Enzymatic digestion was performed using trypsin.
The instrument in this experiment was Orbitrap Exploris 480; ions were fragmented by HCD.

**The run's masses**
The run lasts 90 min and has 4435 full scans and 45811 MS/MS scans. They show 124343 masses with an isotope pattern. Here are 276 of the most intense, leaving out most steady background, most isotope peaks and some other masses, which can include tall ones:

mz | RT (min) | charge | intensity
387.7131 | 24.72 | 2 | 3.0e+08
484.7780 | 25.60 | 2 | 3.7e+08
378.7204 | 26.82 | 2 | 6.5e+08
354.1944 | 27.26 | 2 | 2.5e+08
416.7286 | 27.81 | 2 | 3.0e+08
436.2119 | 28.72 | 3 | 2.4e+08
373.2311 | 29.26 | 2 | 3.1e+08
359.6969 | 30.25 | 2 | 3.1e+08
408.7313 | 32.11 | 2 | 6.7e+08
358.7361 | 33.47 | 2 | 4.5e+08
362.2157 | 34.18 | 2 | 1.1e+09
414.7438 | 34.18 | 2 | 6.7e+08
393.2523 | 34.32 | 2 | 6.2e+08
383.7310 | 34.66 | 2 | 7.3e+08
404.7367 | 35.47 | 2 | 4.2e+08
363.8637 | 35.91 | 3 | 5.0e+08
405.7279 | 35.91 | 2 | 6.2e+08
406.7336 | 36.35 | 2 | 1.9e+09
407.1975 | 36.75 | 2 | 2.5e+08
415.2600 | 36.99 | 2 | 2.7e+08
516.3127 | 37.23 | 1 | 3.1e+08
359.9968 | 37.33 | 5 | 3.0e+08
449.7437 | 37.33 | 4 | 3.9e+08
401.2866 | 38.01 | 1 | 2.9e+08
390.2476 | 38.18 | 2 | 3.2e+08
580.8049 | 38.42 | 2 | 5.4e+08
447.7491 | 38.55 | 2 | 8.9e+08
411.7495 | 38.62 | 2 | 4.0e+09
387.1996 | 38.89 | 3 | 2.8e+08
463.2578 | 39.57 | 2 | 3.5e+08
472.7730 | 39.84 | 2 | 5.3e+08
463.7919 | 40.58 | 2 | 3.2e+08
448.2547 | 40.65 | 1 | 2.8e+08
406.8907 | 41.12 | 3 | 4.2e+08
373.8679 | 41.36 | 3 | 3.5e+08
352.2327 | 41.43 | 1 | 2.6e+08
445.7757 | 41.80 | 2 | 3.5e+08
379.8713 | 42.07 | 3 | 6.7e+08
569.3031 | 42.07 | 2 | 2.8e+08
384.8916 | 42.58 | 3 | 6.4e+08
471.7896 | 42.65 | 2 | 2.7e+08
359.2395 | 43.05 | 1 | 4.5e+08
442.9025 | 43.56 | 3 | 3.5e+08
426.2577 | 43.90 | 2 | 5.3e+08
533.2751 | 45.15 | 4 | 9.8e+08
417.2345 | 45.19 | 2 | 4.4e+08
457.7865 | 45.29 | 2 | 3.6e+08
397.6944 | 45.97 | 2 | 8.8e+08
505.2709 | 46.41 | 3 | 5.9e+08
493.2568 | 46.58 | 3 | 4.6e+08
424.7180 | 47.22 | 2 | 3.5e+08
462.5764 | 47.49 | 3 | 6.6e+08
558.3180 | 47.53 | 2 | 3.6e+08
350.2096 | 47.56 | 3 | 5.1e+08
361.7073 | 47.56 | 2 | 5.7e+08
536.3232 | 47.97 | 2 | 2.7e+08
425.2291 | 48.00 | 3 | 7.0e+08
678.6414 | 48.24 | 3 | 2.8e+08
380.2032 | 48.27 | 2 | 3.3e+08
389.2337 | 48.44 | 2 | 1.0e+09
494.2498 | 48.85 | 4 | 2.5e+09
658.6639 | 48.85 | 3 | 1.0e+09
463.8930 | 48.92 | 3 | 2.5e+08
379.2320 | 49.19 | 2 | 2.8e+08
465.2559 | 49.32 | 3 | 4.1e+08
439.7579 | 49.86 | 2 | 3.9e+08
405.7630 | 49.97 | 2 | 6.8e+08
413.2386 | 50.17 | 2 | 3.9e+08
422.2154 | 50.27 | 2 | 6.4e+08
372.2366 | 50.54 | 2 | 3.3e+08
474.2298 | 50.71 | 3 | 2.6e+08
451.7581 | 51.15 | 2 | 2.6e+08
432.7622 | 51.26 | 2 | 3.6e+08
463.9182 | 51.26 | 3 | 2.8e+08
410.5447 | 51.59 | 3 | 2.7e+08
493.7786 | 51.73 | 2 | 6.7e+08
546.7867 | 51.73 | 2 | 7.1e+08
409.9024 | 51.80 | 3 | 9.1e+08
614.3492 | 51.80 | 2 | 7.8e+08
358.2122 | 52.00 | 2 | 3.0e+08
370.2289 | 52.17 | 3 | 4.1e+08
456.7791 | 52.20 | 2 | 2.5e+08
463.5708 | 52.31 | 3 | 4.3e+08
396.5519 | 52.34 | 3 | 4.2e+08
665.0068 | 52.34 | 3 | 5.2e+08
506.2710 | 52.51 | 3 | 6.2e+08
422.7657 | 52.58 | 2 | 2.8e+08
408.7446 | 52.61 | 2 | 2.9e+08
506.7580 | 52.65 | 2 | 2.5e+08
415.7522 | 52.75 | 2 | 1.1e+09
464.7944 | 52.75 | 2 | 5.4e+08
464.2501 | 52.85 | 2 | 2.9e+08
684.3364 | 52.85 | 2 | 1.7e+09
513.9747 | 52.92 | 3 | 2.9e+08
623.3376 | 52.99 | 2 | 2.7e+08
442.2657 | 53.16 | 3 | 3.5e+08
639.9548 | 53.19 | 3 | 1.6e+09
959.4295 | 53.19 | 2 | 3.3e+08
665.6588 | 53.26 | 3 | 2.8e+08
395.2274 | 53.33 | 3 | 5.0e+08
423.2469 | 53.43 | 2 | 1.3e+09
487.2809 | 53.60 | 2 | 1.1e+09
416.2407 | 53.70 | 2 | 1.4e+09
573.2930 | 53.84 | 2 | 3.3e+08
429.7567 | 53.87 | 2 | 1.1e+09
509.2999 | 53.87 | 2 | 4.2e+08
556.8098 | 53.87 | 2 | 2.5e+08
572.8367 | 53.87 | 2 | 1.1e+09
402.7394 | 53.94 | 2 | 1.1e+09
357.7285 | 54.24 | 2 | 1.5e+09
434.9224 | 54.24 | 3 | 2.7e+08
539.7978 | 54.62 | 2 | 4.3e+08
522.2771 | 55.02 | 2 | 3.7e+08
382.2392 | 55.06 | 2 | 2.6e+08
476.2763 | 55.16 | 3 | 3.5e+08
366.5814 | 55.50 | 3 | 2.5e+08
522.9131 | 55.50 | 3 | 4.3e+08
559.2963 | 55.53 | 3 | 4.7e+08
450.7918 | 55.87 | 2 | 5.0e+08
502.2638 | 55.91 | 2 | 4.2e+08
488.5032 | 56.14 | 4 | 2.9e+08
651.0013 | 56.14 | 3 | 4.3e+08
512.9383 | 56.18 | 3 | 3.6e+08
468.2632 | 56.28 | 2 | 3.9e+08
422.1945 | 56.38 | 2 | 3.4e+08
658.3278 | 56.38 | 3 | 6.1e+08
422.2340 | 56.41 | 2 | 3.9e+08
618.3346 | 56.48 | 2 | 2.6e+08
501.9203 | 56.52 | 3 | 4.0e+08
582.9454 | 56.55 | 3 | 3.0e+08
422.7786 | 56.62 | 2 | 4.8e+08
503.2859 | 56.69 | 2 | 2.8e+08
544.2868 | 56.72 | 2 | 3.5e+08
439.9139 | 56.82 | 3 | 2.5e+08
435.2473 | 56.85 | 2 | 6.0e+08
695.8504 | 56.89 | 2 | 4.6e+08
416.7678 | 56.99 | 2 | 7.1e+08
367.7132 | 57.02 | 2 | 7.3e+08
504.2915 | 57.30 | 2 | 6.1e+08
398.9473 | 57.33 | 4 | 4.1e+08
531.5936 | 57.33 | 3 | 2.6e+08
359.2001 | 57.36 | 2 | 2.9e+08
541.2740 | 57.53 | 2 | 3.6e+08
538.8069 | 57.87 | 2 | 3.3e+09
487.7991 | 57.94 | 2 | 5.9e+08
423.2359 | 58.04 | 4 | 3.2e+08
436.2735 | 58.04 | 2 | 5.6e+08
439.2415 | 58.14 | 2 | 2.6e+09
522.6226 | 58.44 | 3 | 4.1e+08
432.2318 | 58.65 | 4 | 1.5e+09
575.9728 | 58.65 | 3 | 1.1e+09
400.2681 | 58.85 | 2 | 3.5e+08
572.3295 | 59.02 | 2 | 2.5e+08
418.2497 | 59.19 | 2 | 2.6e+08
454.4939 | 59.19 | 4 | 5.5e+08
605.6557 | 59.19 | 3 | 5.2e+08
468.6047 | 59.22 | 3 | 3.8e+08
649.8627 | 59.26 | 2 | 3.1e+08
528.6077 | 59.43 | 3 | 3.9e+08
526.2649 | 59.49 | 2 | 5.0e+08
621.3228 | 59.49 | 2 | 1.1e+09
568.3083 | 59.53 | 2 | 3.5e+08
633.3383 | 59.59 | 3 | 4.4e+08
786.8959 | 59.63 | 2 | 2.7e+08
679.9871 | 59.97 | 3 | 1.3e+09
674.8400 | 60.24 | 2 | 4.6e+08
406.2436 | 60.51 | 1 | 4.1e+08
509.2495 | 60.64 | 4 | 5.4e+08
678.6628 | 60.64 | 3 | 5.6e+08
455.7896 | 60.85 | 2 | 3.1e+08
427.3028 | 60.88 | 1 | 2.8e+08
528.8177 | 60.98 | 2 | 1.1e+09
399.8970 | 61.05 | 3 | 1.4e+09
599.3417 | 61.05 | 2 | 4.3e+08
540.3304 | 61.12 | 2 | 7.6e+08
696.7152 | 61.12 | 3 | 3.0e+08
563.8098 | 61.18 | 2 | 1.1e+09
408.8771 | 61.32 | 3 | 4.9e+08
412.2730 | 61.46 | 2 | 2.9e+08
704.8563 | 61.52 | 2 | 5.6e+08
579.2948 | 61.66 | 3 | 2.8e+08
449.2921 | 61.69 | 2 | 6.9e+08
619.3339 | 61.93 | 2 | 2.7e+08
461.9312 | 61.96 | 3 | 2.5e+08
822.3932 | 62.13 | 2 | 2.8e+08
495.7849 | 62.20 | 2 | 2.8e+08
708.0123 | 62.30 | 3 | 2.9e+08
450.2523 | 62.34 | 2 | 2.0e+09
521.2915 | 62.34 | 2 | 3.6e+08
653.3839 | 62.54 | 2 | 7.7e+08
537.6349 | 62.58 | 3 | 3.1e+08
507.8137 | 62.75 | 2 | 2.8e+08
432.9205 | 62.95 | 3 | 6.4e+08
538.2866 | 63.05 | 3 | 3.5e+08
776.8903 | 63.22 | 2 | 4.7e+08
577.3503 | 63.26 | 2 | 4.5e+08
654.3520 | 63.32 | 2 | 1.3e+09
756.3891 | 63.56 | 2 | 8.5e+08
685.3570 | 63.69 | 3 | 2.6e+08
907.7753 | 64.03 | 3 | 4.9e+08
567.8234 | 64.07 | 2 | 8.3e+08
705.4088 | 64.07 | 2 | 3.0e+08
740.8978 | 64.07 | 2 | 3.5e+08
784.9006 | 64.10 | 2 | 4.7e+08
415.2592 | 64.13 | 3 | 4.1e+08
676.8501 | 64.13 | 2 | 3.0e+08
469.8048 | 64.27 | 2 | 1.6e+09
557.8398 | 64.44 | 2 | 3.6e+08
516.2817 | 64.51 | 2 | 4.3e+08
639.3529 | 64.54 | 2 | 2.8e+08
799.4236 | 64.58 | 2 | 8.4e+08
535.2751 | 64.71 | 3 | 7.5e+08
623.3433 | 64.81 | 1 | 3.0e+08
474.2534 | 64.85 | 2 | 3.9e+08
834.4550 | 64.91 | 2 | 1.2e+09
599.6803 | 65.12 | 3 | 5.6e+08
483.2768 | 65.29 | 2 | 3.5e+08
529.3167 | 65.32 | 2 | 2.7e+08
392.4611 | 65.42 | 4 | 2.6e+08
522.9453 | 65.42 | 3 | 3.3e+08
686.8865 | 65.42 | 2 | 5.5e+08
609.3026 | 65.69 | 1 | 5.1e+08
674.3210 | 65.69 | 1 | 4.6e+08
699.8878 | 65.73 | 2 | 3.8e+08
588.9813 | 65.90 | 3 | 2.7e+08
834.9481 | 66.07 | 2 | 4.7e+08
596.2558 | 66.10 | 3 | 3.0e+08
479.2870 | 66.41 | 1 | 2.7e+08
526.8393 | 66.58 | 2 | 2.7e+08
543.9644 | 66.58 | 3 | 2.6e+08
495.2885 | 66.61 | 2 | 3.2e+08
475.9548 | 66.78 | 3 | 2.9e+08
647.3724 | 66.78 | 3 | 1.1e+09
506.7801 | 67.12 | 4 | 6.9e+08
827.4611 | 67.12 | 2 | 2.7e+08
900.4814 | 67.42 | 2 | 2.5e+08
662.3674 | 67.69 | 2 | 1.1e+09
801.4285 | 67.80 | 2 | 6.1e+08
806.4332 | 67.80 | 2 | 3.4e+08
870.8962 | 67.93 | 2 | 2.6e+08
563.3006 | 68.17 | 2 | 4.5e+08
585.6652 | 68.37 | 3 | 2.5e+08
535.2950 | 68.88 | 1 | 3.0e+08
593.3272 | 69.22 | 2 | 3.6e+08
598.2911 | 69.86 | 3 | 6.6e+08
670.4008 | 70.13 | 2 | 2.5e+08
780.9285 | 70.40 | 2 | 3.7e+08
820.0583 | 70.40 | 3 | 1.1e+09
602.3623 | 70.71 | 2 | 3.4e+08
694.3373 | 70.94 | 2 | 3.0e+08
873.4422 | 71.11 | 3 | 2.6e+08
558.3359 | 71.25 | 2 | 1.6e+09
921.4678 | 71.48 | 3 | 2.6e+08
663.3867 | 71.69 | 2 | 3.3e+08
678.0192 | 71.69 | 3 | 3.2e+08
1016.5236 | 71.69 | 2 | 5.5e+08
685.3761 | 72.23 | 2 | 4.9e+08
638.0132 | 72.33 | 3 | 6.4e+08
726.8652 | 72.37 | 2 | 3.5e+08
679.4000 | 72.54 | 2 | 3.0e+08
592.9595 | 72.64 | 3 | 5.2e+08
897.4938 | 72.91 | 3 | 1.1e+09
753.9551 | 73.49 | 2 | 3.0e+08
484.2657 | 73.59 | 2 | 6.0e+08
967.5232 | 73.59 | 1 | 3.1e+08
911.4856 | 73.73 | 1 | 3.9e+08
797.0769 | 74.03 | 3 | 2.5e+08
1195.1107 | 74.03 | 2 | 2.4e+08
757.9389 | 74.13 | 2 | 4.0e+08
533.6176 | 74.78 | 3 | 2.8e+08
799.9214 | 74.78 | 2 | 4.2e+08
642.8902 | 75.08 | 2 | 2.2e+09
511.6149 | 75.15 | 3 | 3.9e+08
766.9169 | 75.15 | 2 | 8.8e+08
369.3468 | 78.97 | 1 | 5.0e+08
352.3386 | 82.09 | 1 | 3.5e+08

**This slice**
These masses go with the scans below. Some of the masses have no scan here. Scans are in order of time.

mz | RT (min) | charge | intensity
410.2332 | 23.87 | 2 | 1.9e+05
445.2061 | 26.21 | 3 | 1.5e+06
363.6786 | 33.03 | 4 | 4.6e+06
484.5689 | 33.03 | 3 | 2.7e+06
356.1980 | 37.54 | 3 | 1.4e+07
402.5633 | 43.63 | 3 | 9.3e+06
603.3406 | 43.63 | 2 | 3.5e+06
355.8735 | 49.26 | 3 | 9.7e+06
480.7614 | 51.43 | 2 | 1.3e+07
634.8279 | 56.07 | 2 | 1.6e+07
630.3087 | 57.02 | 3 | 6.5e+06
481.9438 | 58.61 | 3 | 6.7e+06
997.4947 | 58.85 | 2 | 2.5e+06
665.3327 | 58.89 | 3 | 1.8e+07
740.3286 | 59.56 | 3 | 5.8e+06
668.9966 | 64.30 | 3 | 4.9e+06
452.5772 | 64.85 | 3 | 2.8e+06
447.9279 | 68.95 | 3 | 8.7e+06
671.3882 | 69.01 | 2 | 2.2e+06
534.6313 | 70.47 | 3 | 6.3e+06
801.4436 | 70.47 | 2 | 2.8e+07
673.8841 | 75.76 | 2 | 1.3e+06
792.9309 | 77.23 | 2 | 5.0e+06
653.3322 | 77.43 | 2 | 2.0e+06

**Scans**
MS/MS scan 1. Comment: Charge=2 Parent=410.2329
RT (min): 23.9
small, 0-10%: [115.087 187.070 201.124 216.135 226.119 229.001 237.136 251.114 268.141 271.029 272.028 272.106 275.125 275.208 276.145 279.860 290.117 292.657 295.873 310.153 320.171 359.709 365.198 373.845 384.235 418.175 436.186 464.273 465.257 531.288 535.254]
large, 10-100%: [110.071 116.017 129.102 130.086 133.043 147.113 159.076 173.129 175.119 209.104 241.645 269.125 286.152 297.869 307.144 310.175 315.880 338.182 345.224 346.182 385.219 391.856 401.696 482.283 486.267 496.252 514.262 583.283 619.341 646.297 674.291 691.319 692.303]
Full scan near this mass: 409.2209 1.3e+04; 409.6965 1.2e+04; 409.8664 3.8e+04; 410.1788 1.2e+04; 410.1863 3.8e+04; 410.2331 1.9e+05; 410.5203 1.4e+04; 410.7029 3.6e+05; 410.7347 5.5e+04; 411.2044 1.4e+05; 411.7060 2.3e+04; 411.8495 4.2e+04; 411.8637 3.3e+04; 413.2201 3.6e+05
Peak assignments: y1+ +R = 175.119, y3+ +AV = 345.224, y4+ +H = 482.283, y4++ = 241.645, y5+ +H = 619.341, y5++ = 310.175, y6++ +V = 359.709, b2+ +TV = 201.124, b3+ +H = 338.182, y4-H2O+ = 464.273, y4-NH3+ = 465.257, b3-H2O+ = 320.171, a2+ = 173.129, immonium H = 110.071
Candidate sequences:
* TVHHAVR - moderate, 70%

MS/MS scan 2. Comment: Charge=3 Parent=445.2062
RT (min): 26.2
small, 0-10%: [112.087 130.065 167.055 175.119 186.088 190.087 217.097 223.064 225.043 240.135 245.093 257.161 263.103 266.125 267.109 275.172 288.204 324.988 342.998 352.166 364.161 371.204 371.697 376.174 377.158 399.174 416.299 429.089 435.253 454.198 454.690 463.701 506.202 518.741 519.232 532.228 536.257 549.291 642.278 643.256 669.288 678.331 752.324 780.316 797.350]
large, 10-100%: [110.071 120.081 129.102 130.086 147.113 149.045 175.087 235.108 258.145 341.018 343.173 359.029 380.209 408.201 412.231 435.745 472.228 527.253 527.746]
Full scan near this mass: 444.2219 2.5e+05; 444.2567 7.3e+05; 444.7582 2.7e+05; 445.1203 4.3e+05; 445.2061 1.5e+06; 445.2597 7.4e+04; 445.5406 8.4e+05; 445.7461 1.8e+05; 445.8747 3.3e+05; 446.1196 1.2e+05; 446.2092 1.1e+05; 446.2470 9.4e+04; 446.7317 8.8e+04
Peak assignments: y1+ +R = 175.119, y6+ = 678.331, y7++ +H = 408.201, y8++ +Q = 472.228, y9++ +Q = 536.257, b2+ +DF = 263.103, y3-NH3+ = 343.173, y9-NH3++ = 527.746, b2-H2O+ = 245.093, a2+ = 235.108, immonium H = 110.071, immonium R-NH3 = 112.087, immonium F = 120.081
Candidate sequences:
* DFQQHFNGNAR - moderate, 70%

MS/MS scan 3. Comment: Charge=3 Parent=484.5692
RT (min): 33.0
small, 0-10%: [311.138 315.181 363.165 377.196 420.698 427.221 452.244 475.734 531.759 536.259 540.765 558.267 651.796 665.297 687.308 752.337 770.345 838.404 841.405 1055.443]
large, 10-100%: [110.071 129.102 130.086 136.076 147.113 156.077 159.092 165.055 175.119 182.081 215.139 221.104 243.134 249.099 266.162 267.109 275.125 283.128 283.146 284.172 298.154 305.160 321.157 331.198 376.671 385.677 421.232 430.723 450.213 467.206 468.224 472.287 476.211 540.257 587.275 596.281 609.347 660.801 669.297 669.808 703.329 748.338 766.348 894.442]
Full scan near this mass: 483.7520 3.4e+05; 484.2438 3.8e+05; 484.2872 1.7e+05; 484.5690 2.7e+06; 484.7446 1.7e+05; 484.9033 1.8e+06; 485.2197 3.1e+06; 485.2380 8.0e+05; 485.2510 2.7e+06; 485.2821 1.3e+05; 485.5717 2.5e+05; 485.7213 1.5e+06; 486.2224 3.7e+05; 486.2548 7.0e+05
Peak assignments: y1+ +K = 147.113, y2+ +H = 284.172, y3+ +H = 421.232, y4+ +D = 536.259, y5+ +E = 665.297, y6+ +T = 766.348, y7+ +K = 894.442, y8++ +W = 540.765, y10++ +EE = 669.808, b2+ +LE = 243.134, y1-H2O+ = 129.102, y1-NH3+ = 130.086, y2-H2O+ = 266.162, y6-H2O+ = 748.338, y8-H2O++ = 531.759, y9-H2O++ = 596.281, y10-H2O++ = 660.801, b7-NH3++ = 450.213, a2+ = 215.139, immonium H = 110.071, immonium W = 159.092
Candidate sequences:
* LEEWKTEDHHK - very high, 99%

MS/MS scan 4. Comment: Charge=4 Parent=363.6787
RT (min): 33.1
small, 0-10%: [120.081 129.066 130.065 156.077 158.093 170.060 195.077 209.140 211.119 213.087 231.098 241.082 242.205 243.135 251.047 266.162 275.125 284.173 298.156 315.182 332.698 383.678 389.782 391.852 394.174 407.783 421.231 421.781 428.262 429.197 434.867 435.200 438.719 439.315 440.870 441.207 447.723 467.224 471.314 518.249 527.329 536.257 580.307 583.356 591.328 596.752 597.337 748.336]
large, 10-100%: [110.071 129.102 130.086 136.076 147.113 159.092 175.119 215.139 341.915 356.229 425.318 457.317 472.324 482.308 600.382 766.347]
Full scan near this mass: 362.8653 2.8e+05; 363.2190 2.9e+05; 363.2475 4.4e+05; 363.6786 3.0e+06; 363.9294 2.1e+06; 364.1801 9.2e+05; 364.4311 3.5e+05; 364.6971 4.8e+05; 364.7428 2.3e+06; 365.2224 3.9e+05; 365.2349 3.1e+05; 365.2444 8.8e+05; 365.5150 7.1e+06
The same neutral mass as scan 3, at another charge and at about the same time. Shared peaks include that scan's b2+, y1+, y2+, y3+, y4+ and y6+.
Peak assignments: y1+ +K = 147.113, y2+ +H = 284.173, y3+ +H = 421.231, y3++ = 211.119, y4+ +D = 536.257, y6+ +TE = 766.347, y6++ = 383.678, y7++ +K = 447.723, b2+ +LE = 243.135, y1-H2O+ = 129.102, y1-NH3+ = 130.086, y2-H2O+ = 266.162, y4-H2O+ = 518.249, y6-H2O+ = 748.336, y7-H2O++ = 438.719, a2+ = 215.139, immonium H = 110.071, immonium W = 159.092
Candidate sequences:
* LEEWKTEDHHK - very high, 99%

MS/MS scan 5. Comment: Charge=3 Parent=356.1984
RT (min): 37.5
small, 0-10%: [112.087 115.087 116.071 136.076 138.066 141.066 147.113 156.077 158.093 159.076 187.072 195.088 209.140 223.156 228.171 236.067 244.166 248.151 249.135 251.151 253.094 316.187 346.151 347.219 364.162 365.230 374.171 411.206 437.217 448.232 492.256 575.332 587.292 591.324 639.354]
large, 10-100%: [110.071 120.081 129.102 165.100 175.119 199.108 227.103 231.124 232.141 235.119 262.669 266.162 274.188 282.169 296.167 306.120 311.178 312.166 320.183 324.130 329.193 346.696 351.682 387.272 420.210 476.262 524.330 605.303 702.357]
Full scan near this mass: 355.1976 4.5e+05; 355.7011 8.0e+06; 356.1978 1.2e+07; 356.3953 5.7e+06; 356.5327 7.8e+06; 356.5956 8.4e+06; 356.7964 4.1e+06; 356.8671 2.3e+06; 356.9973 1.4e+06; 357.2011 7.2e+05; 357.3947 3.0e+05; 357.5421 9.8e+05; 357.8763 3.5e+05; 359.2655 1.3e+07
Peak assignments: y1+ +R = 175.119, y2+ +G = 232.141, y3+ +P = 329.193, y3++ = 165.100, y4+ +F = 476.262, y5+ +E = 605.303, y6+ +P = 702.357, y6++ = 351.682, y7++ +H = 420.210, b2+ +VK = 228.171, b3+ +H = 365.230, b5+ +PE = 591.324, b5++ = 296.167, y1-NH3+ = 158.093, y3-NH3+ = 312.166, y5-H2O+ = 587.292, y7-H2O++ = 411.206, b3-H2O+ = 347.219, int. PE-CO = 199.108, int. PE = 227.103, int. HP = 235.119, int. KH = 266.162, int. HPE-H2O = 346.151, int. HPE = 364.162, int. PEF = 374.171, int. KHPE = 492.256, immonium H = 110.071, immonium R-NH3 = 112.087, immonium F = 120.081
Candidate sequences:
* VKHPEFPGR - very high, 99%

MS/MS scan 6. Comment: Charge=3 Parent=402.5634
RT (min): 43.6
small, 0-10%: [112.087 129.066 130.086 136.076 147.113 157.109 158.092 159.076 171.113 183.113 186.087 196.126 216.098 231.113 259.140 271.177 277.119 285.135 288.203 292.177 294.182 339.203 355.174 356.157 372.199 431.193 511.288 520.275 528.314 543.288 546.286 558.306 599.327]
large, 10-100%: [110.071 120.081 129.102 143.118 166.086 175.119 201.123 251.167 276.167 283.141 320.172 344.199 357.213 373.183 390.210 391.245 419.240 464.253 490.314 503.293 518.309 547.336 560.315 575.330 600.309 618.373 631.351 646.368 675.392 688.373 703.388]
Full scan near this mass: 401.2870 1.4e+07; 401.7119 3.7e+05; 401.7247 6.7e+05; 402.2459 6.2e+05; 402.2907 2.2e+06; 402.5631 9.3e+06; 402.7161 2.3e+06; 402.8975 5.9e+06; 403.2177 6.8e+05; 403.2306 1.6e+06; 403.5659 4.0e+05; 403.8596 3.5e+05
Peak assignments: y1+ +R = 175.119, y2+ +T = 276.167, y3+ +N = 390.210, y4+ +I = 503.293, y5+ +G = 560.315, y6+ +A = 631.351, y7+ +G = 688.373, b2+ +RY = 320.172, b3+ +V = 419.240, b4+ +V = 518.309, b5+ +G = 575.330, b6+ +A = 646.368, b7+ +G = 703.388, y1-H2O+ = 157.109, y1-NH3+ = 158.092, y2-NH3+ = 259.140, y3-H2O+ = 372.199, y3-NH3+ = 373.183, y5-NH3+ = 543.288, b5-NH3+ = 558.306, a2+ = 292.177, a3+ = 391.245, a4+ = 490.314, a5+ = 547.336, a6+ = 618.373, a7+ = 675.392, int. GA = 129.066, int. GI-CO = 143.118, int. GI = 171.113, int. GAG = 186.087, int. NT = 216.098, immonium R-NH3 = 112.087, immonium Y = 136.076
Candidate sequences:
* RYVVGAGINTR - very high, 99%

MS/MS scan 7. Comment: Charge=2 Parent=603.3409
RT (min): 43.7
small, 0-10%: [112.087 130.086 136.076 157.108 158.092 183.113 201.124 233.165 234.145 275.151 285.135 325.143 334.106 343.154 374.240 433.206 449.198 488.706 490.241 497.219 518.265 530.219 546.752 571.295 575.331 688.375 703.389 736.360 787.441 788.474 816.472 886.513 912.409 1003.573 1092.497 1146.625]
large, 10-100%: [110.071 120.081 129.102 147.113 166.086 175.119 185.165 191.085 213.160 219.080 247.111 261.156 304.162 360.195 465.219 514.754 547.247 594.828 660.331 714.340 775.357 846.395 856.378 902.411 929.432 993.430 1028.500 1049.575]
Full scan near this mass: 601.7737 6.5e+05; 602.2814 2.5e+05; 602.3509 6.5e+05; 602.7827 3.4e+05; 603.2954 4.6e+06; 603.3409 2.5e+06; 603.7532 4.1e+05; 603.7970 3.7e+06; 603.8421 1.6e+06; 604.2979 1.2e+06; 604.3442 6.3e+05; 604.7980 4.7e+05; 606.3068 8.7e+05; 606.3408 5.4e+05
The same neutral mass as scan 6, at another charge and at about the same time. The peaks in common include that scan's b5+, b7+, y1+ and y7+.
Peak assignments: y1+ +R = 175.119, y7+ = 688.375, y8+ +V = 787.441, y9+ +V = 886.513, y10+ +Y = 1049.575, b5+ = 575.331, b7+ +AG = 703.389, b8+ +I = 816.472, y1-H2O+ = 157.108, y1-NH3+ = 158.092, a8+ = 788.474, prec-NH3++ = 594.828, immonium R-NH3 = 112.087, immonium Y = 136.076
Candidate sequences:
* RYVVGAGINTR - high, 90%

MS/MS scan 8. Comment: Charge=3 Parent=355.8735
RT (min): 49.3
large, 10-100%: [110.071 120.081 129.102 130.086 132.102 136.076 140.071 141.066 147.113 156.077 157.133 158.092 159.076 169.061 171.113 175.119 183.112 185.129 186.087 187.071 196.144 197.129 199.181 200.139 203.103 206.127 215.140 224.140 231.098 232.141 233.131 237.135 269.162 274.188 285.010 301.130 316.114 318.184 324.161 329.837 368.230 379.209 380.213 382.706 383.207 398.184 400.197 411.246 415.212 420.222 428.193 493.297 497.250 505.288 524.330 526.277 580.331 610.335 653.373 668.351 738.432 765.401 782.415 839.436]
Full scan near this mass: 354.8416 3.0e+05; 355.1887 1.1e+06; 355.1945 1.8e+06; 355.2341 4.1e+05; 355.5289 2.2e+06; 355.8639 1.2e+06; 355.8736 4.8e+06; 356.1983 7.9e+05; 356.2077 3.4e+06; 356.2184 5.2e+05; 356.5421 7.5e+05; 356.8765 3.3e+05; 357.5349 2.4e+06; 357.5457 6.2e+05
Peak assignments: y1+ +R = 175.119, y2+ +V = 274.188, y3+ +H = 411.246, y3++ = 206.127, y4+ +I = 524.330, y5+ +E = 653.373, y6+ +E = 782.415, y7+ +G = 839.436, y7++ = 420.222, y1-NH3+ = 158.092, y5-H2O++ = 318.184, y6-H2O++ = 382.706, a2+ = 199.181, int. GEE = 316.114, immonium H = 110.071
Candidate sequences:
* ILGEEIHVR - very high, 99%

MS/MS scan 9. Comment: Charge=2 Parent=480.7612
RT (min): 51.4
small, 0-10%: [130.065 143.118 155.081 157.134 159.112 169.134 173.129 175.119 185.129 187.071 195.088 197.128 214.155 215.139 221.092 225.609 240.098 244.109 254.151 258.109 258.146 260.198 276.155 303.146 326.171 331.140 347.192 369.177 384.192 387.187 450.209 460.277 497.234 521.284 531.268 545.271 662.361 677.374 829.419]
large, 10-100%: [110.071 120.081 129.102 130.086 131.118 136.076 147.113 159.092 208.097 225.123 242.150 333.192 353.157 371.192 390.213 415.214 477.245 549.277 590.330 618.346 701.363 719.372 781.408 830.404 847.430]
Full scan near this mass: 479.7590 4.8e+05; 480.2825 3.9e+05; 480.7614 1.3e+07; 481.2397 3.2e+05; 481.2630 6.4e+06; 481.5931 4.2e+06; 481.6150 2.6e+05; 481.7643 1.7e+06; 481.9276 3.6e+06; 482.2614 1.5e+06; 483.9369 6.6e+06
Peak assignments: y1+ +K = 147.113, y2+ +W = 333.192, y3+ +G = 390.213, y4+ +S = 477.245, y5+ +I = 590.330, y6+ +E = 719.372, y7+ +Q = 847.430, b2+ +LQ = 242.150, b3+ +E = 371.192, y1-H2O+ = 129.102, y1-NH3+ = 130.086, y6-H2O+ = 701.363, y7-H2O+ = 829.419, y7-NH3+ = 830.404, y7-H2O++ = 415.214, b2-NH3+ = 225.123, a2+ = 214.155, int. QE-H2O = 240.098, int. GW = 244.109, int. QE = 258.109, int. ISG = 258.146, int. SGW = 331.140, int. EISG = 387.187, immonium W = 159.092
Candidate sequences:
* LQEISGWK - very high, 99%

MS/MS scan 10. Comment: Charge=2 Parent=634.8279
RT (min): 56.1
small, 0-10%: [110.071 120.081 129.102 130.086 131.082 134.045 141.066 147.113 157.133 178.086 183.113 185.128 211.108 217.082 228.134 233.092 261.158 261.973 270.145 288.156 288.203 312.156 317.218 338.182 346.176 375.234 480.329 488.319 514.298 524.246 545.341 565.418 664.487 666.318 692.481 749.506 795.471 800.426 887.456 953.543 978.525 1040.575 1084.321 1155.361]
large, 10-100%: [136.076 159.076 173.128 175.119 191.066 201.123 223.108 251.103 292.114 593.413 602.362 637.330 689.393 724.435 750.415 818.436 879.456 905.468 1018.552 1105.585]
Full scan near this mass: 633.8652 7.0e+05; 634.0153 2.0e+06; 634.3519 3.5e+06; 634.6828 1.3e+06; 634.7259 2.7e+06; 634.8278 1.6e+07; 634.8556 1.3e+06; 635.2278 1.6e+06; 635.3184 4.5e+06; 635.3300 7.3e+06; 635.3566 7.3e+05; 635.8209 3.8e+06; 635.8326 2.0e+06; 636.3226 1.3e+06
Peak assignments: y1+ +R = 175.119, y2+ +L = 288.203, y3+ +S = 375.234, y4+ +L = 488.319, y5+ +G = 545.341, y6+ +G = 602.362, y7+ +S = 689.393, y8+ +E = 818.436, y9+ +S = 905.468, y10+ +I = 1018.552, y11+ +S = 1105.585, b2+ +YS = 251.103, y8-H2O+ = 800.426, y9-H2O+ = 887.456, b2-H2O+ = 233.092, b3-H2O+ = 346.176, a2+ = 223.108, int. SI-CO = 173.128, int. SI-H2O = 183.113, int. SI = 201.123, int. SE = 217.082, int. GGL = 228.134, int. SIS-H2O = 270.145, int. SIS = 288.156, immonium Y = 136.076
Candidate sequences:
* YSISESGGLSLR - very high, 99%
Further peaks fit a co-eluting peptide: RIPIIVGTGSNC[+57.0215]TDVAVK, 3+, precursor 634.02. Ions: y1+ = 147.113, y3+ = 317.218, b4+ = 480.329, b5+ = 593.413, b6+ = 692.481, b7+ = 749.506

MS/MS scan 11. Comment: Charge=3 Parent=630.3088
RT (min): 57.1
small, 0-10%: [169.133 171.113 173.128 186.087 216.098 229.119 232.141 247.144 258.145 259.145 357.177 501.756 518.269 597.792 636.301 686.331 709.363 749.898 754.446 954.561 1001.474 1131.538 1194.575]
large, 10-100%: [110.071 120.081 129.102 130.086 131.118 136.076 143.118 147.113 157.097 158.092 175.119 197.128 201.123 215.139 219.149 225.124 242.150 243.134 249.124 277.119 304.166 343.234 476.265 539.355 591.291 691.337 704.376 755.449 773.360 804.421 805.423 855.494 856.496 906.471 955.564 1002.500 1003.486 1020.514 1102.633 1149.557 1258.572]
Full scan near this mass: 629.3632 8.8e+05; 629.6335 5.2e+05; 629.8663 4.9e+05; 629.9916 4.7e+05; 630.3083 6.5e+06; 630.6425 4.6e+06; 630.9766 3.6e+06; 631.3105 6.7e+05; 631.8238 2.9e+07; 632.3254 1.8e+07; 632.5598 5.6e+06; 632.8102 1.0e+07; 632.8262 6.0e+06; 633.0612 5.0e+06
Peak assignments: y1+ +K = 147.113, y5+ = 636.301, y6+ +H = 773.360, y8+ +DI = 1001.474, y11+ +GAE = 1258.572, y12++ +I = 686.331, b2+ +IQ = 242.150, y1-H2O+ = 129.102, y1-NH3+ = 130.086, y2-H2O+ = 258.145, y6-CH4SO+ = 709.363, y11-CH4SO+ = 1194.575, b2-NH3+ = 225.124, immonium H = 110.071, immonium F = 120.081
Candidate sequences:
* IQFEIGAEDIHM[+15.9949]NVEK - very high, 99%

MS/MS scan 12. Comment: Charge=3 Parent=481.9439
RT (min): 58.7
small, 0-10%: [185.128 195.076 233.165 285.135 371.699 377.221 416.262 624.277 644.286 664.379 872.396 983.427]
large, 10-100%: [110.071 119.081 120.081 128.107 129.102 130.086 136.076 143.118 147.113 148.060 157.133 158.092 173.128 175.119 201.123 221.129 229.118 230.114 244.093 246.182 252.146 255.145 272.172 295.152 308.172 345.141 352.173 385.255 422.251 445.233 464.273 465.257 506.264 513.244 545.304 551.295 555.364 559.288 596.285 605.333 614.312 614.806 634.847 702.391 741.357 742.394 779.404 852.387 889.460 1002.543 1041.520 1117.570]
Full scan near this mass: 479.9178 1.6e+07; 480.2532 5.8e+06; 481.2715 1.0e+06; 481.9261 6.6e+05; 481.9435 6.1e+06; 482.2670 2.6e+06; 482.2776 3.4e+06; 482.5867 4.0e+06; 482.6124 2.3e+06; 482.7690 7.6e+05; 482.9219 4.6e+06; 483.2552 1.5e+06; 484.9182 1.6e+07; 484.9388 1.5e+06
Peak assignments: y1+ +R = 175.119, y3+ +QL = 416.262, y4+ +E = 545.304, y1-NH3+ = 158.092, b2-H2O++ = 120.081, b9-NH3++ = 506.264
Candidate sequences:
* KQITISDLEQLR - high, 90%
Further peaks fit a co-eluting peptide: VTQDIFHVEMVK, 3+, precursor 482.59. Ions: y1+ = 147.113, b2+ = 201.123, y2+ = 246.182, y3+ = 377.221, y5+ = 605.333, y6+ = 742.394, y7+ = 889.460, y8+ = 1002.543, y9+ = 1117.570

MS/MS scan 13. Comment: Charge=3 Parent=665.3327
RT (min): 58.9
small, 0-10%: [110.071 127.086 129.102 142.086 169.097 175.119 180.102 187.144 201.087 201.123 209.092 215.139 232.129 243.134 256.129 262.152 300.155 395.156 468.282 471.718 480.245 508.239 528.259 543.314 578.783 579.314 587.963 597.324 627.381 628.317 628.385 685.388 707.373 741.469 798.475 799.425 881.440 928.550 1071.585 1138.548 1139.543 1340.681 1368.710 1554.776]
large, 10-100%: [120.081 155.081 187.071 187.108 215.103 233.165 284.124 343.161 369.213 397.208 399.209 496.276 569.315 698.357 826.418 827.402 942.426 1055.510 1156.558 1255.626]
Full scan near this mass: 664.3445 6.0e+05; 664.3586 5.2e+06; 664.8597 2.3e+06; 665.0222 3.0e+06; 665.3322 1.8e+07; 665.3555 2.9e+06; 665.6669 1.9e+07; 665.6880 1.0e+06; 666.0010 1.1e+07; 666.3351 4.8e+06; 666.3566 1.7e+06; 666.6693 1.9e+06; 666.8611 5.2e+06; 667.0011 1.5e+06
Peak assignments: y1+ +R = 175.119, y2+ +S = 262.152, y3+ +H = 399.209, y5+ +GL = 569.315, y6+ +E = 698.357, y7+ +E = 827.402, y8+ +D = 942.426, y8++ = 471.718, y9+ +I = 1055.510, y9++ = 528.259, y10+ +T = 1156.558, y10++ = 578.783, y11+ +V = 1255.626, y11++ = 628.317, y12+ +I = 1368.710, y14+ +GE = 1554.776, y15++ +P = 826.418, b2+ +DV = 215.103, b3+ +Q = 343.161, y10-H2O+ = 1138.548, y16-H2O++ = 881.440, a2+ = 187.108, int. PG-CO = 127.086, int. PG = 155.081, int. GE = 187.071, int. TI-CO = 187.144, int. VT = 201.123, int. TI = 215.139, int. EI = 243.134, int. PGE = 284.124, int. GEI = 300.155, int. PGEI = 397.208, int. PGEIV = 496.276, int. PGEIVT = 597.324, immonium H = 110.071, y10-H2O+ 13C = 1139.543
Candidate sequences:
* DVQPGEIVTIDEEGLHSR - very high, 99%

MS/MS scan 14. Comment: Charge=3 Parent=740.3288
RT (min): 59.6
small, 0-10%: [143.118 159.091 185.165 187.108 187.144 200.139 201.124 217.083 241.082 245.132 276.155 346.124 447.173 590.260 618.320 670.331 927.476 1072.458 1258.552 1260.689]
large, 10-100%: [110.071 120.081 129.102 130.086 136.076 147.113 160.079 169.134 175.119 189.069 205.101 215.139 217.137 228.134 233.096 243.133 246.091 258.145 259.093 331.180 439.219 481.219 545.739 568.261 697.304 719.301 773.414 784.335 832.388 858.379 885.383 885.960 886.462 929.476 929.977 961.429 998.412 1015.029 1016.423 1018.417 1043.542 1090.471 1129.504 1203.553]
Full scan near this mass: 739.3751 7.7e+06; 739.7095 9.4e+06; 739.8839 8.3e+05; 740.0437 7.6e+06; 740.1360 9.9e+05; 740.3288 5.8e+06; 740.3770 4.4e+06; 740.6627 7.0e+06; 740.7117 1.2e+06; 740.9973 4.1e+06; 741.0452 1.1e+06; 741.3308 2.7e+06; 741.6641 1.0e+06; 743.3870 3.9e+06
Peak assignments: y1+ +K = 147.113, y2+ +E = 276.155, y3+ +Y = 439.219, y4+ +E = 568.261, y5+ +E = 697.304, y6+ +S = 784.335, y7+ +T = 885.383, y8+ +M = 1016.423, y9+ +L = 1129.504, y10+ +E = 1258.552, b2+ +MT = 233.096, b5+ +NKD = 590.260, b6+ +E = 719.301, b7+ +L = 832.388, b8+ +E = 961.429, b8++ = 481.219, b9+ +E = 1090.471, b9++ = 545.739, b10+ +L = 1203.553, y1-H2O+ = 129.102, y1-NH3+ = 130.086, y2-H2O+ = 258.145, y8-H2O+ = 998.412, b9-H2O+ = 1072.458, a2+ = 205.101, int. EL-CO = 215.139, int. SE = 217.083, int. LM-CO = 217.137, int. EE-H2O = 241.082, int. EL = 243.133, int. LM = 245.132, int. EE = 259.093, int. SEE = 346.124, int. TSEE = 447.173, immonium Y = 136.076
Candidate sequences:
* MTNKDELEELMTSEEYEK - very high, 99%

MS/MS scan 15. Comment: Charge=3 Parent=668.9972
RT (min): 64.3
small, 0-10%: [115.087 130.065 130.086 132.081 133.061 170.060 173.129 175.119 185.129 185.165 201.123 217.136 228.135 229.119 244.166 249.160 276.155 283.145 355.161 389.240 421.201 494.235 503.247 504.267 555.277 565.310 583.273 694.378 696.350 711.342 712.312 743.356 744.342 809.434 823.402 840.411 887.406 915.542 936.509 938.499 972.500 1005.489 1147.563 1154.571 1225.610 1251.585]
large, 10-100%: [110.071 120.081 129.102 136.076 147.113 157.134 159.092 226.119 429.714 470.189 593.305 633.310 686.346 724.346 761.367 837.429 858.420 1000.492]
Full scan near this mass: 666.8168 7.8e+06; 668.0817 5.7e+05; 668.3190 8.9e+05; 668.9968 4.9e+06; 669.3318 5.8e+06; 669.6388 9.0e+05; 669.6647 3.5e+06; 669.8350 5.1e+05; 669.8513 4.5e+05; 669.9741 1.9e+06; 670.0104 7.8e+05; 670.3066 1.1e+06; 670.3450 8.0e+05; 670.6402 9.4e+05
Peak assignments: y1+ +K = 147.113, y2+ +E = 276.155, y3+ +L = 389.240, y4+ +D = 504.267, y5+ +E = 633.310, y6+ +Q = 761.367, y7+ +P = 858.420, y7++ = 429.714, y8+ +F = 1005.489, y8++ = 503.247, b3+ +GGI = 228.135, b5+ +EH = 494.235, b6+ +V = 593.305, b7+ +M = 724.346, b8+ +I = 837.429, b9+ +Y = 1000.492, b10+ +F = 1147.563, y1-H2O+ = 129.102, y1-NH3+ = 130.086, y6-H2O+ = 743.356, y6-NH3+ = 744.342, y7-H2O+ = 840.411, y7-NH3++ = 421.201, a6+ = 565.310, a7+ = 696.350, a8+ = 809.434, a9+ = 972.500, int. DL-CO = 201.123, int. PQ = 226.119, int. DL = 229.119, int. PQE = 355.161, int. PQED = 470.189, int. PQEDL = 583.273, int. PQEDLE = 712.312, immonium H = 110.071, immonium F = 120.081, immonium Y = 136.076
Candidate sequences:
* GGIEHVMIYFPQEDLEK - very high, 99%

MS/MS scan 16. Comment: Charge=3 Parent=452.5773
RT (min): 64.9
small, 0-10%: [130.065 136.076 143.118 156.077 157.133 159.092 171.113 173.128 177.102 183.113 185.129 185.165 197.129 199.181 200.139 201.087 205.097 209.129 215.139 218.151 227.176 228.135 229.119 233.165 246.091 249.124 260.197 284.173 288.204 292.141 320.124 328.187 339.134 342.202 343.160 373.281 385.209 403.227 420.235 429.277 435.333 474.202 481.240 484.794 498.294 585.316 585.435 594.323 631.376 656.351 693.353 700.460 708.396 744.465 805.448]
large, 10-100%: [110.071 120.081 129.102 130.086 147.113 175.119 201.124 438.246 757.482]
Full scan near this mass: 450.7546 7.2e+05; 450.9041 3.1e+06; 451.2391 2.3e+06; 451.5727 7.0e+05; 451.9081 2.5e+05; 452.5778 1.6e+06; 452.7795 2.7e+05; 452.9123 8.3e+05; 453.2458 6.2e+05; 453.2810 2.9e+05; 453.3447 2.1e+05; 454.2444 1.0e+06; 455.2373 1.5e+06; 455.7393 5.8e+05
Peak assignments: y1+ +K = 147.113, y2+ +H = 284.173, y4+ +PG = 438.246, y5+ +F = 585.316, y6+ +A = 656.351, b2+ +MN = 246.091, b4+ +ID = 474.202, y1-H2O+ = 129.102, y1-NH3+ = 130.086, y4-H2O+ = 420.235, int. PGH = 292.141, int. IDL = 342.202, int. NID = 343.160, immonium H = 110.071, immonium F = 120.081
Candidate sequences:
* MNIDLLAFPGHK - high, 95%
Further peaks fit a co-eluting peptide: FGDIVLLK, 2+, precursor 452.78. Ions: b2+ = 205.097, y2+ = 260.197, b3+ = 320.124, y3+ = 373.281, y5+ = 585.435, y6+ = 700.460, y7+ = 757.482

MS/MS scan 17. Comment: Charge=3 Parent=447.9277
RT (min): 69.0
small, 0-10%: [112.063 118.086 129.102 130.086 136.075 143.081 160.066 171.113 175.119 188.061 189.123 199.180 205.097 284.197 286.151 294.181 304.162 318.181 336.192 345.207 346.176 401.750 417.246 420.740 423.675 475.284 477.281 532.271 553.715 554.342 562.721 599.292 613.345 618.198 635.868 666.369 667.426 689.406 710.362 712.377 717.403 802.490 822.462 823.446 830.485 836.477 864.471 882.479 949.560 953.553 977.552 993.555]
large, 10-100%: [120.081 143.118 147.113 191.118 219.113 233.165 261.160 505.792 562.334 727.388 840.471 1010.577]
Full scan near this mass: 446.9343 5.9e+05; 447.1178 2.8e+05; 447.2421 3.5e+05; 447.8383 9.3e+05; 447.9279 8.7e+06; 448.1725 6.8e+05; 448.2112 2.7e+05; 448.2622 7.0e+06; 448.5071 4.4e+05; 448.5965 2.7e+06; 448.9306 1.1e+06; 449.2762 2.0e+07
Peak assignments: y1+ +K = 147.113, y2+ +F = 294.181, y4+ +RY = 613.345, y5+ +N = 727.388, y6+ +L = 840.471, y6++ = 420.740, y7+ +L = 953.553, y7++ = 477.281, y8+ +G = 1010.577, y8++ = 505.792, y9++ +L = 562.334, y10++ +F = 635.868, b2+ +AF = 219.113, y1-H2O+ = 129.102, y1-NH3+ = 130.086, y5-NH3+ = 710.362, y6-NH3+ = 823.446, y8-NH3+ = 993.555, a2+ = 191.118, int. LG-CO = 143.118, int. LG = 171.113, int. FL-CO = 233.165, int. FL = 261.160, int. LGL = 284.197, int. FLG = 318.181, immonium F = 120.081, immonium Y = 136.075
Candidate sequences:
* AFLGLLNRYFK - very high, 99%

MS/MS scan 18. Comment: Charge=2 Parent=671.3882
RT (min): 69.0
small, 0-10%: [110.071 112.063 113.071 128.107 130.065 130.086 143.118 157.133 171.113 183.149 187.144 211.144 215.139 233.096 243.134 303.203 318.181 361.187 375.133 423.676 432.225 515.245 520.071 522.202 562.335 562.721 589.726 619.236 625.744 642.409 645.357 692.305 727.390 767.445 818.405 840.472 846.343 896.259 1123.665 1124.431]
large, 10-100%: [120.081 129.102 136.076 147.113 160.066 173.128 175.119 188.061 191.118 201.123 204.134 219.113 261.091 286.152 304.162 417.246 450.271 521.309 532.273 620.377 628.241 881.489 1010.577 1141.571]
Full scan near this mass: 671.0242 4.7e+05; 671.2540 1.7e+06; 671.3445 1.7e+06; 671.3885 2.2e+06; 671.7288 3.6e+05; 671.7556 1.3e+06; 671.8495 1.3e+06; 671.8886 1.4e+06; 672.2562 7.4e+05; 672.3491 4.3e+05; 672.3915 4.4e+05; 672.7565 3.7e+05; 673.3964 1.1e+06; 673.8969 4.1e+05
The same neutral mass as scan 17, in a different charge state and at about the same time. The peaks in common include scan 17's b2+, y1+, y5+, y6+, y8+ and y9++.
Peak assignments: y1+ +K = 147.113, y5+ = 727.390, y6+ +L = 840.472, y8+ +GL = 1010.577, y9+ +L = 1123.665, y9++ = 562.335, b2+ +AF = 219.113, y1-H2O+ = 129.102, y1-NH3+ = 130.086, a2+ = 191.118, int. FLG = 318.181, immonium F = 120.081, immonium Y = 136.076
Candidate sequences:
* AFLGLLNRYFK - very high, 99%

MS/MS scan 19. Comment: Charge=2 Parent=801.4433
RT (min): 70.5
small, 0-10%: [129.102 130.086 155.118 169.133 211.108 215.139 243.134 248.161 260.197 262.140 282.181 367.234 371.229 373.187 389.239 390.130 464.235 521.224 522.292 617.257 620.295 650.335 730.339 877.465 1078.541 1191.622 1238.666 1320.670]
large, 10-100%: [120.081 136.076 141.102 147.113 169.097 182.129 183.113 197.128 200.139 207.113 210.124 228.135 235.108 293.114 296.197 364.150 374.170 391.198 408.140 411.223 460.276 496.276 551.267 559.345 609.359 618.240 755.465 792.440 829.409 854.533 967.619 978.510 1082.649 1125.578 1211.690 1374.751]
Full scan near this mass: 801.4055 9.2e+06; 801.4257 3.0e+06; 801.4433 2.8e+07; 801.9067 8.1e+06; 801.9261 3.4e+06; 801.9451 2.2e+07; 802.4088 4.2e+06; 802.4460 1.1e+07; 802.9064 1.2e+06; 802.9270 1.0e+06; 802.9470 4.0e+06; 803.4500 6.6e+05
Peak assignments: y1+ +K = 147.113, y2+ +L = 260.197, y3+ +E = 389.239, y4+ +A = 460.276, y5+ +V = 559.345, y7+ +PV = 755.465, y8+ +V = 854.533, y9+ +L = 967.619, y10+ +D = 1082.649, y11+ +E = 1211.690, y12+ +Y = 1374.751, b2+ +QV = 228.135, b3+ +Y = 391.198, y1-H2O+ = 129.102, y1-NH3+ = 130.086, y3-H2O+ = 371.229, b2-H2O+ = 210.124, b2-NH3+ = 211.108, b3-H2O+ = 373.187, b3-NH3+ = 374.170, b5-H2O+ = 617.257, b5-NH3+ = 618.240, b6-H2O+ = 730.339, b7-H2O+ = 829.409, b10-NH3+ = 1125.578, a2+ = 200.139, prec-H2O++ = 792.440, int. VP-CO = 169.133, int. VP = 197.128, int. EL-CO = 215.139, int. EL = 243.134, int. YE = 293.114, int. VPV = 296.197, int. PVVA = 367.234, int. YED-H2O = 390.130, int. YED = 408.140, int. PVVAE = 496.276, int. YEDL = 521.224, int. PVVAEL = 609.359, immonium Y = 136.076
Candidate sequences:
* QVYEDLVPVVAELK - very high, 99%
Further peaks fit a co-eluting peptide: SFEIFTNLVSSETK, 2+, precursor 801.41. Ions: b2+ = 235.108, y2+ = 248.161, b3+ = 364.150, y4+ = 464.235, y5+ = 551.267, y6+ = 650.335, y8+ = 877.465, y9+ = 978.510, y11+ = 1238.666

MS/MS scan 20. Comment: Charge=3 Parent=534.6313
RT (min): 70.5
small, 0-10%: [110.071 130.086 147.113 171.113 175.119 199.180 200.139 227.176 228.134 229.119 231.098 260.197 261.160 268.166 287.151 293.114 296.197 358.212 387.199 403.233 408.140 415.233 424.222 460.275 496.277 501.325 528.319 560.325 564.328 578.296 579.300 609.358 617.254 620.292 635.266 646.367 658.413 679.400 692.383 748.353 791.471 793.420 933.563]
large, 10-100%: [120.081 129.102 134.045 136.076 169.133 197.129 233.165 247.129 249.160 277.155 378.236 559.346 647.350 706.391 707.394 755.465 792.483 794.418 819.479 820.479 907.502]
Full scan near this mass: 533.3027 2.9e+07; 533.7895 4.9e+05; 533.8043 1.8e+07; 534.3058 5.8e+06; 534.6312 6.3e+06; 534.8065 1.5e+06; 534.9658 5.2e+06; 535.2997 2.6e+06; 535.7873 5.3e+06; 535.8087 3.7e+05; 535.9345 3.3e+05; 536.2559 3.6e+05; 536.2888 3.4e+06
The same neutral mass as scan 19, at another charge and at about the same time. The peaks in common include scan 19's b2+, y1+, y2+, y4+, y5+ and y7+.
Peak assignments: y1+ +K = 147.113, y2+ +L = 260.197, y4+ +AE = 460.275, y5+ +V = 559.346, y6+ +V = 658.413, y7+ +P = 755.465, y7++ = 378.236, b2+ +QV = 228.134, b5+ +YED = 635.266, b6+ +L = 748.353, y1-H2O+ = 129.102, y1-NH3+ = 130.086, b5-H2O+ = 617.254, a2+ = 200.139, int. VPV = 296.197, int. YED = 408.140, int. PVVAE = 496.277, int. PVVAEL = 609.358, immonium Y = 136.076
Candidate sequences:
* QVYEDLVPVVAELK - very high, 99%

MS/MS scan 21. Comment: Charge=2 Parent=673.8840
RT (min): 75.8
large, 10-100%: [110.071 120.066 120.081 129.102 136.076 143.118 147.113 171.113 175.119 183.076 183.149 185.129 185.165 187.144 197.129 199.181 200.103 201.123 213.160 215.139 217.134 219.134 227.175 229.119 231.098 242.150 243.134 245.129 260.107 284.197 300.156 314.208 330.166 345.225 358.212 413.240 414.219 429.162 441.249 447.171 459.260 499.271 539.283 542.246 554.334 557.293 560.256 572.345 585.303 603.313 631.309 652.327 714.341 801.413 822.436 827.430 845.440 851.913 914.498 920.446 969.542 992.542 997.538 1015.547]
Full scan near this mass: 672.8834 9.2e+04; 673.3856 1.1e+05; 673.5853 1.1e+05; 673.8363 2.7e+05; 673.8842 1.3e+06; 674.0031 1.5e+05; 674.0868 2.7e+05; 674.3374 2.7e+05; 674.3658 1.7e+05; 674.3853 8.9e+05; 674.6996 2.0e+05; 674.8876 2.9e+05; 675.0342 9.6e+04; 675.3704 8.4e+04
Peak assignments: y1+ +T = 120.066, y2+ +V = 219.134, b2+ +AV = 171.113, b3+ +I = 284.197, b4+ +E = 413.240, b6+ +GS = 557.293, b8+ +PF = 801.413, b9+ +I = 914.498, b10+ +T = 1015.547, y2-H2O+ = 201.123, y3-H2O+ = 314.208, b6-H2O+ = 539.283, b10-H2O+ = 997.538, a2+ = 143.118, int. IEG = 300.156, int. PFI = 358.212, int. PFIT = 459.260, int. PFITL = 572.345, immonium F = 120.081
Candidate sequences:
* AVIEGSPFITLVT - very high, 99%

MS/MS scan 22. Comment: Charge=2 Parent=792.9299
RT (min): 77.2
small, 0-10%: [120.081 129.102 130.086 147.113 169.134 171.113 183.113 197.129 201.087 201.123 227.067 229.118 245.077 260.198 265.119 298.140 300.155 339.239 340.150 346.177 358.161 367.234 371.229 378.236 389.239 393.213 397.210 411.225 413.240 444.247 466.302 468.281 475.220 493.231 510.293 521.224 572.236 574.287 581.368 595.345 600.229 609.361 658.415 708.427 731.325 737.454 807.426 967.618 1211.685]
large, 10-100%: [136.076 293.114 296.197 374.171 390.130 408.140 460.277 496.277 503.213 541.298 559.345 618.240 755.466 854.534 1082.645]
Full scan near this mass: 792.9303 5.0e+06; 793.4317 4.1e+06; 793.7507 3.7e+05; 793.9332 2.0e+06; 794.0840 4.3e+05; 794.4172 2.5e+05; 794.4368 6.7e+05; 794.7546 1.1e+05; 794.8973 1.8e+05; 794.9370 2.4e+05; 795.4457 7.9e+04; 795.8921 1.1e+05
Against scan 19, the neutral mass is about 17.03 Da lighter. The peaks in common include that scan's y3+, y4+, y5+, y7+, y8+, y9+, y10+ and y11+. Shifted by that mass: that scan's b3+ to 374.171.
Peak assignments: y1+ +K = 147.113, y2+ +L = 260.198, y3+ +E = 389.239, y4+ +A = 460.277, y5+ +V = 559.345, y6+ +V = 658.415, y7+ +P = 755.466, y7++ = 378.236, y8+ +V = 854.534, y9+ +L = 967.618, y10+ +D = 1082.645, y11+ +E = 1211.685, b3+ +[-17.0265]-QVY = 374.171, b4+ +E = 503.213, b5+ +D = 618.240, b6+ +L = 731.325, y1-H2O+ = 129.102, y1-NH3+ = 130.086, y3-H2O+ = 371.229, y7-H2O+ = 737.454, b5-H2O+ = 600.229, a2+ = 183.113, a3+ = 346.177, a4+ = 475.220, int. VP-CO = 169.134, int. VA = 171.113, int. VP = 197.129, int. AE = 201.087, int. DL-CO = 201.123, int. ED-H2O = 227.067, int. DL = 229.118, int. ED = 245.077, int. YE-CO = 265.119, int. YE = 293.114, int. VPV = 296.197, int. VAE = 300.155, int. EDL-H2O = 340.150, int. EDL = 358.161, int. PVVA = 367.234, int. YED-H2O = 390.130, int. YED = 408.140, int. VAEL = 413.240, int. PVVAE = 496.277, int. YEDL = 521.224, int. PVVAEL = 609.361, immonium Y = 136.076
Candidate sequences:
* [-17.0265]-QVYEDLVPVVAELK - very high, 99%

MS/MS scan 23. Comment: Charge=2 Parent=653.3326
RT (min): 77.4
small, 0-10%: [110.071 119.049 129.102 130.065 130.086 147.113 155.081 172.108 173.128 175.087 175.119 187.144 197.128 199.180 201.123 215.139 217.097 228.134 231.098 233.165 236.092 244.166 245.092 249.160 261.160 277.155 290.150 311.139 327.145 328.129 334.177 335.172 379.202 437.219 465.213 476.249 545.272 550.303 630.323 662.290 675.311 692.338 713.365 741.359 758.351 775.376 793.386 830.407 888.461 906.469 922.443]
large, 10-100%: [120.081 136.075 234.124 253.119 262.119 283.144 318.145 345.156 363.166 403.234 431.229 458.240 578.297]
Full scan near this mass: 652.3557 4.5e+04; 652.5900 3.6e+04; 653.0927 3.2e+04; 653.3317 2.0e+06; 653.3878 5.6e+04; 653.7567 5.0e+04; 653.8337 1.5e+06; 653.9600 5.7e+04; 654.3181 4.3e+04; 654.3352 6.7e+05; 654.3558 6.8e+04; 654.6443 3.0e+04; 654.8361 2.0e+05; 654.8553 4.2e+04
Peak assignments: y2+ +YA = 253.119, y7+ = 830.407, b2+ +NF = 262.119, b3+ +T = 363.166, b4+ +I = 476.249, b6+ +PG = 630.323, b7+ +Y = 793.386, b8+ +I = 906.469, b2-NH3+ = 245.092, b3-H2O+ = 345.156, b4-H2O+ = 458.240, b7-H2O+ = 775.376, b8-H2O+ = 888.461, a2+ = 234.124, a3+ = 335.172, int. PG = 155.081, int. TI-CO = 187.144, int. TI-H2O = 197.128, int. TI = 215.139, int. IF-CO = 233.165, int. YI-CO = 249.160, int. IF = 261.160, int. YI = 277.155, int. FY-CO = 283.144, int. FY = 311.139, int. PGY = 318.145, int. GYI = 334.177, int. IPGY = 431.229, int. PGYIF = 578.297, int. PGYIFY = 741.359, immonium F = 120.081, immonium Y = 136.075
Candidate sequences:
* NFTIPGYIFYA - very high, 99%

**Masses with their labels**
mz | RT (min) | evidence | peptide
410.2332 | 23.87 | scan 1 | TVHHAVR (uncertain)
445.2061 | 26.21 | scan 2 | DFQQHFNGNAR (uncertain)
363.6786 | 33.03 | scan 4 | LEEWKTEDHHK
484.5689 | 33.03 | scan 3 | LEEWKTEDHHK
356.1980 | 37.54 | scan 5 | VKHPEFPGR
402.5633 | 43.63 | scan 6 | RYVVGAGINTR
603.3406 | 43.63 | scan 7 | RYVVGAGINTR
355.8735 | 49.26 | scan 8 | ILGEEIHVR
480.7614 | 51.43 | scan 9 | LQEISGWK
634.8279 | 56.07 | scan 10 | YSISESGGLSLR
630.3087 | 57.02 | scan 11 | IQFEIGAEDIHM[+15.9949]NVEK
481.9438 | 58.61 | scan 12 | KQITISDLEQLR
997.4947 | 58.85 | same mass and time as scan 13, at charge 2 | DVQPGEIVTIDEEGLHSR
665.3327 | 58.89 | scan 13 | DVQPGEIVTIDEEGLHSR
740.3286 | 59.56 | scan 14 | MTNKDELEELMTSEEYEK
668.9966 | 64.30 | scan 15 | GGIEHVMIYFPQEDLEK
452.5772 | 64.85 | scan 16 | MNIDLLAFPGHK
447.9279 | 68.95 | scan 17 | AFLGLLNRYFK
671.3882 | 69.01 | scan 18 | AFLGLLNRYFK
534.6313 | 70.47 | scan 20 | QVYEDLVPVVAELK
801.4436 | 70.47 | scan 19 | QVYEDLVPVVAELK
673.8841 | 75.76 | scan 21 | AVIEGSPFITLVT
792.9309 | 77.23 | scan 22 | [-17.0265]-QVYEDLVPVVAELK
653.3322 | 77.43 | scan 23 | NFTIPGYIFYA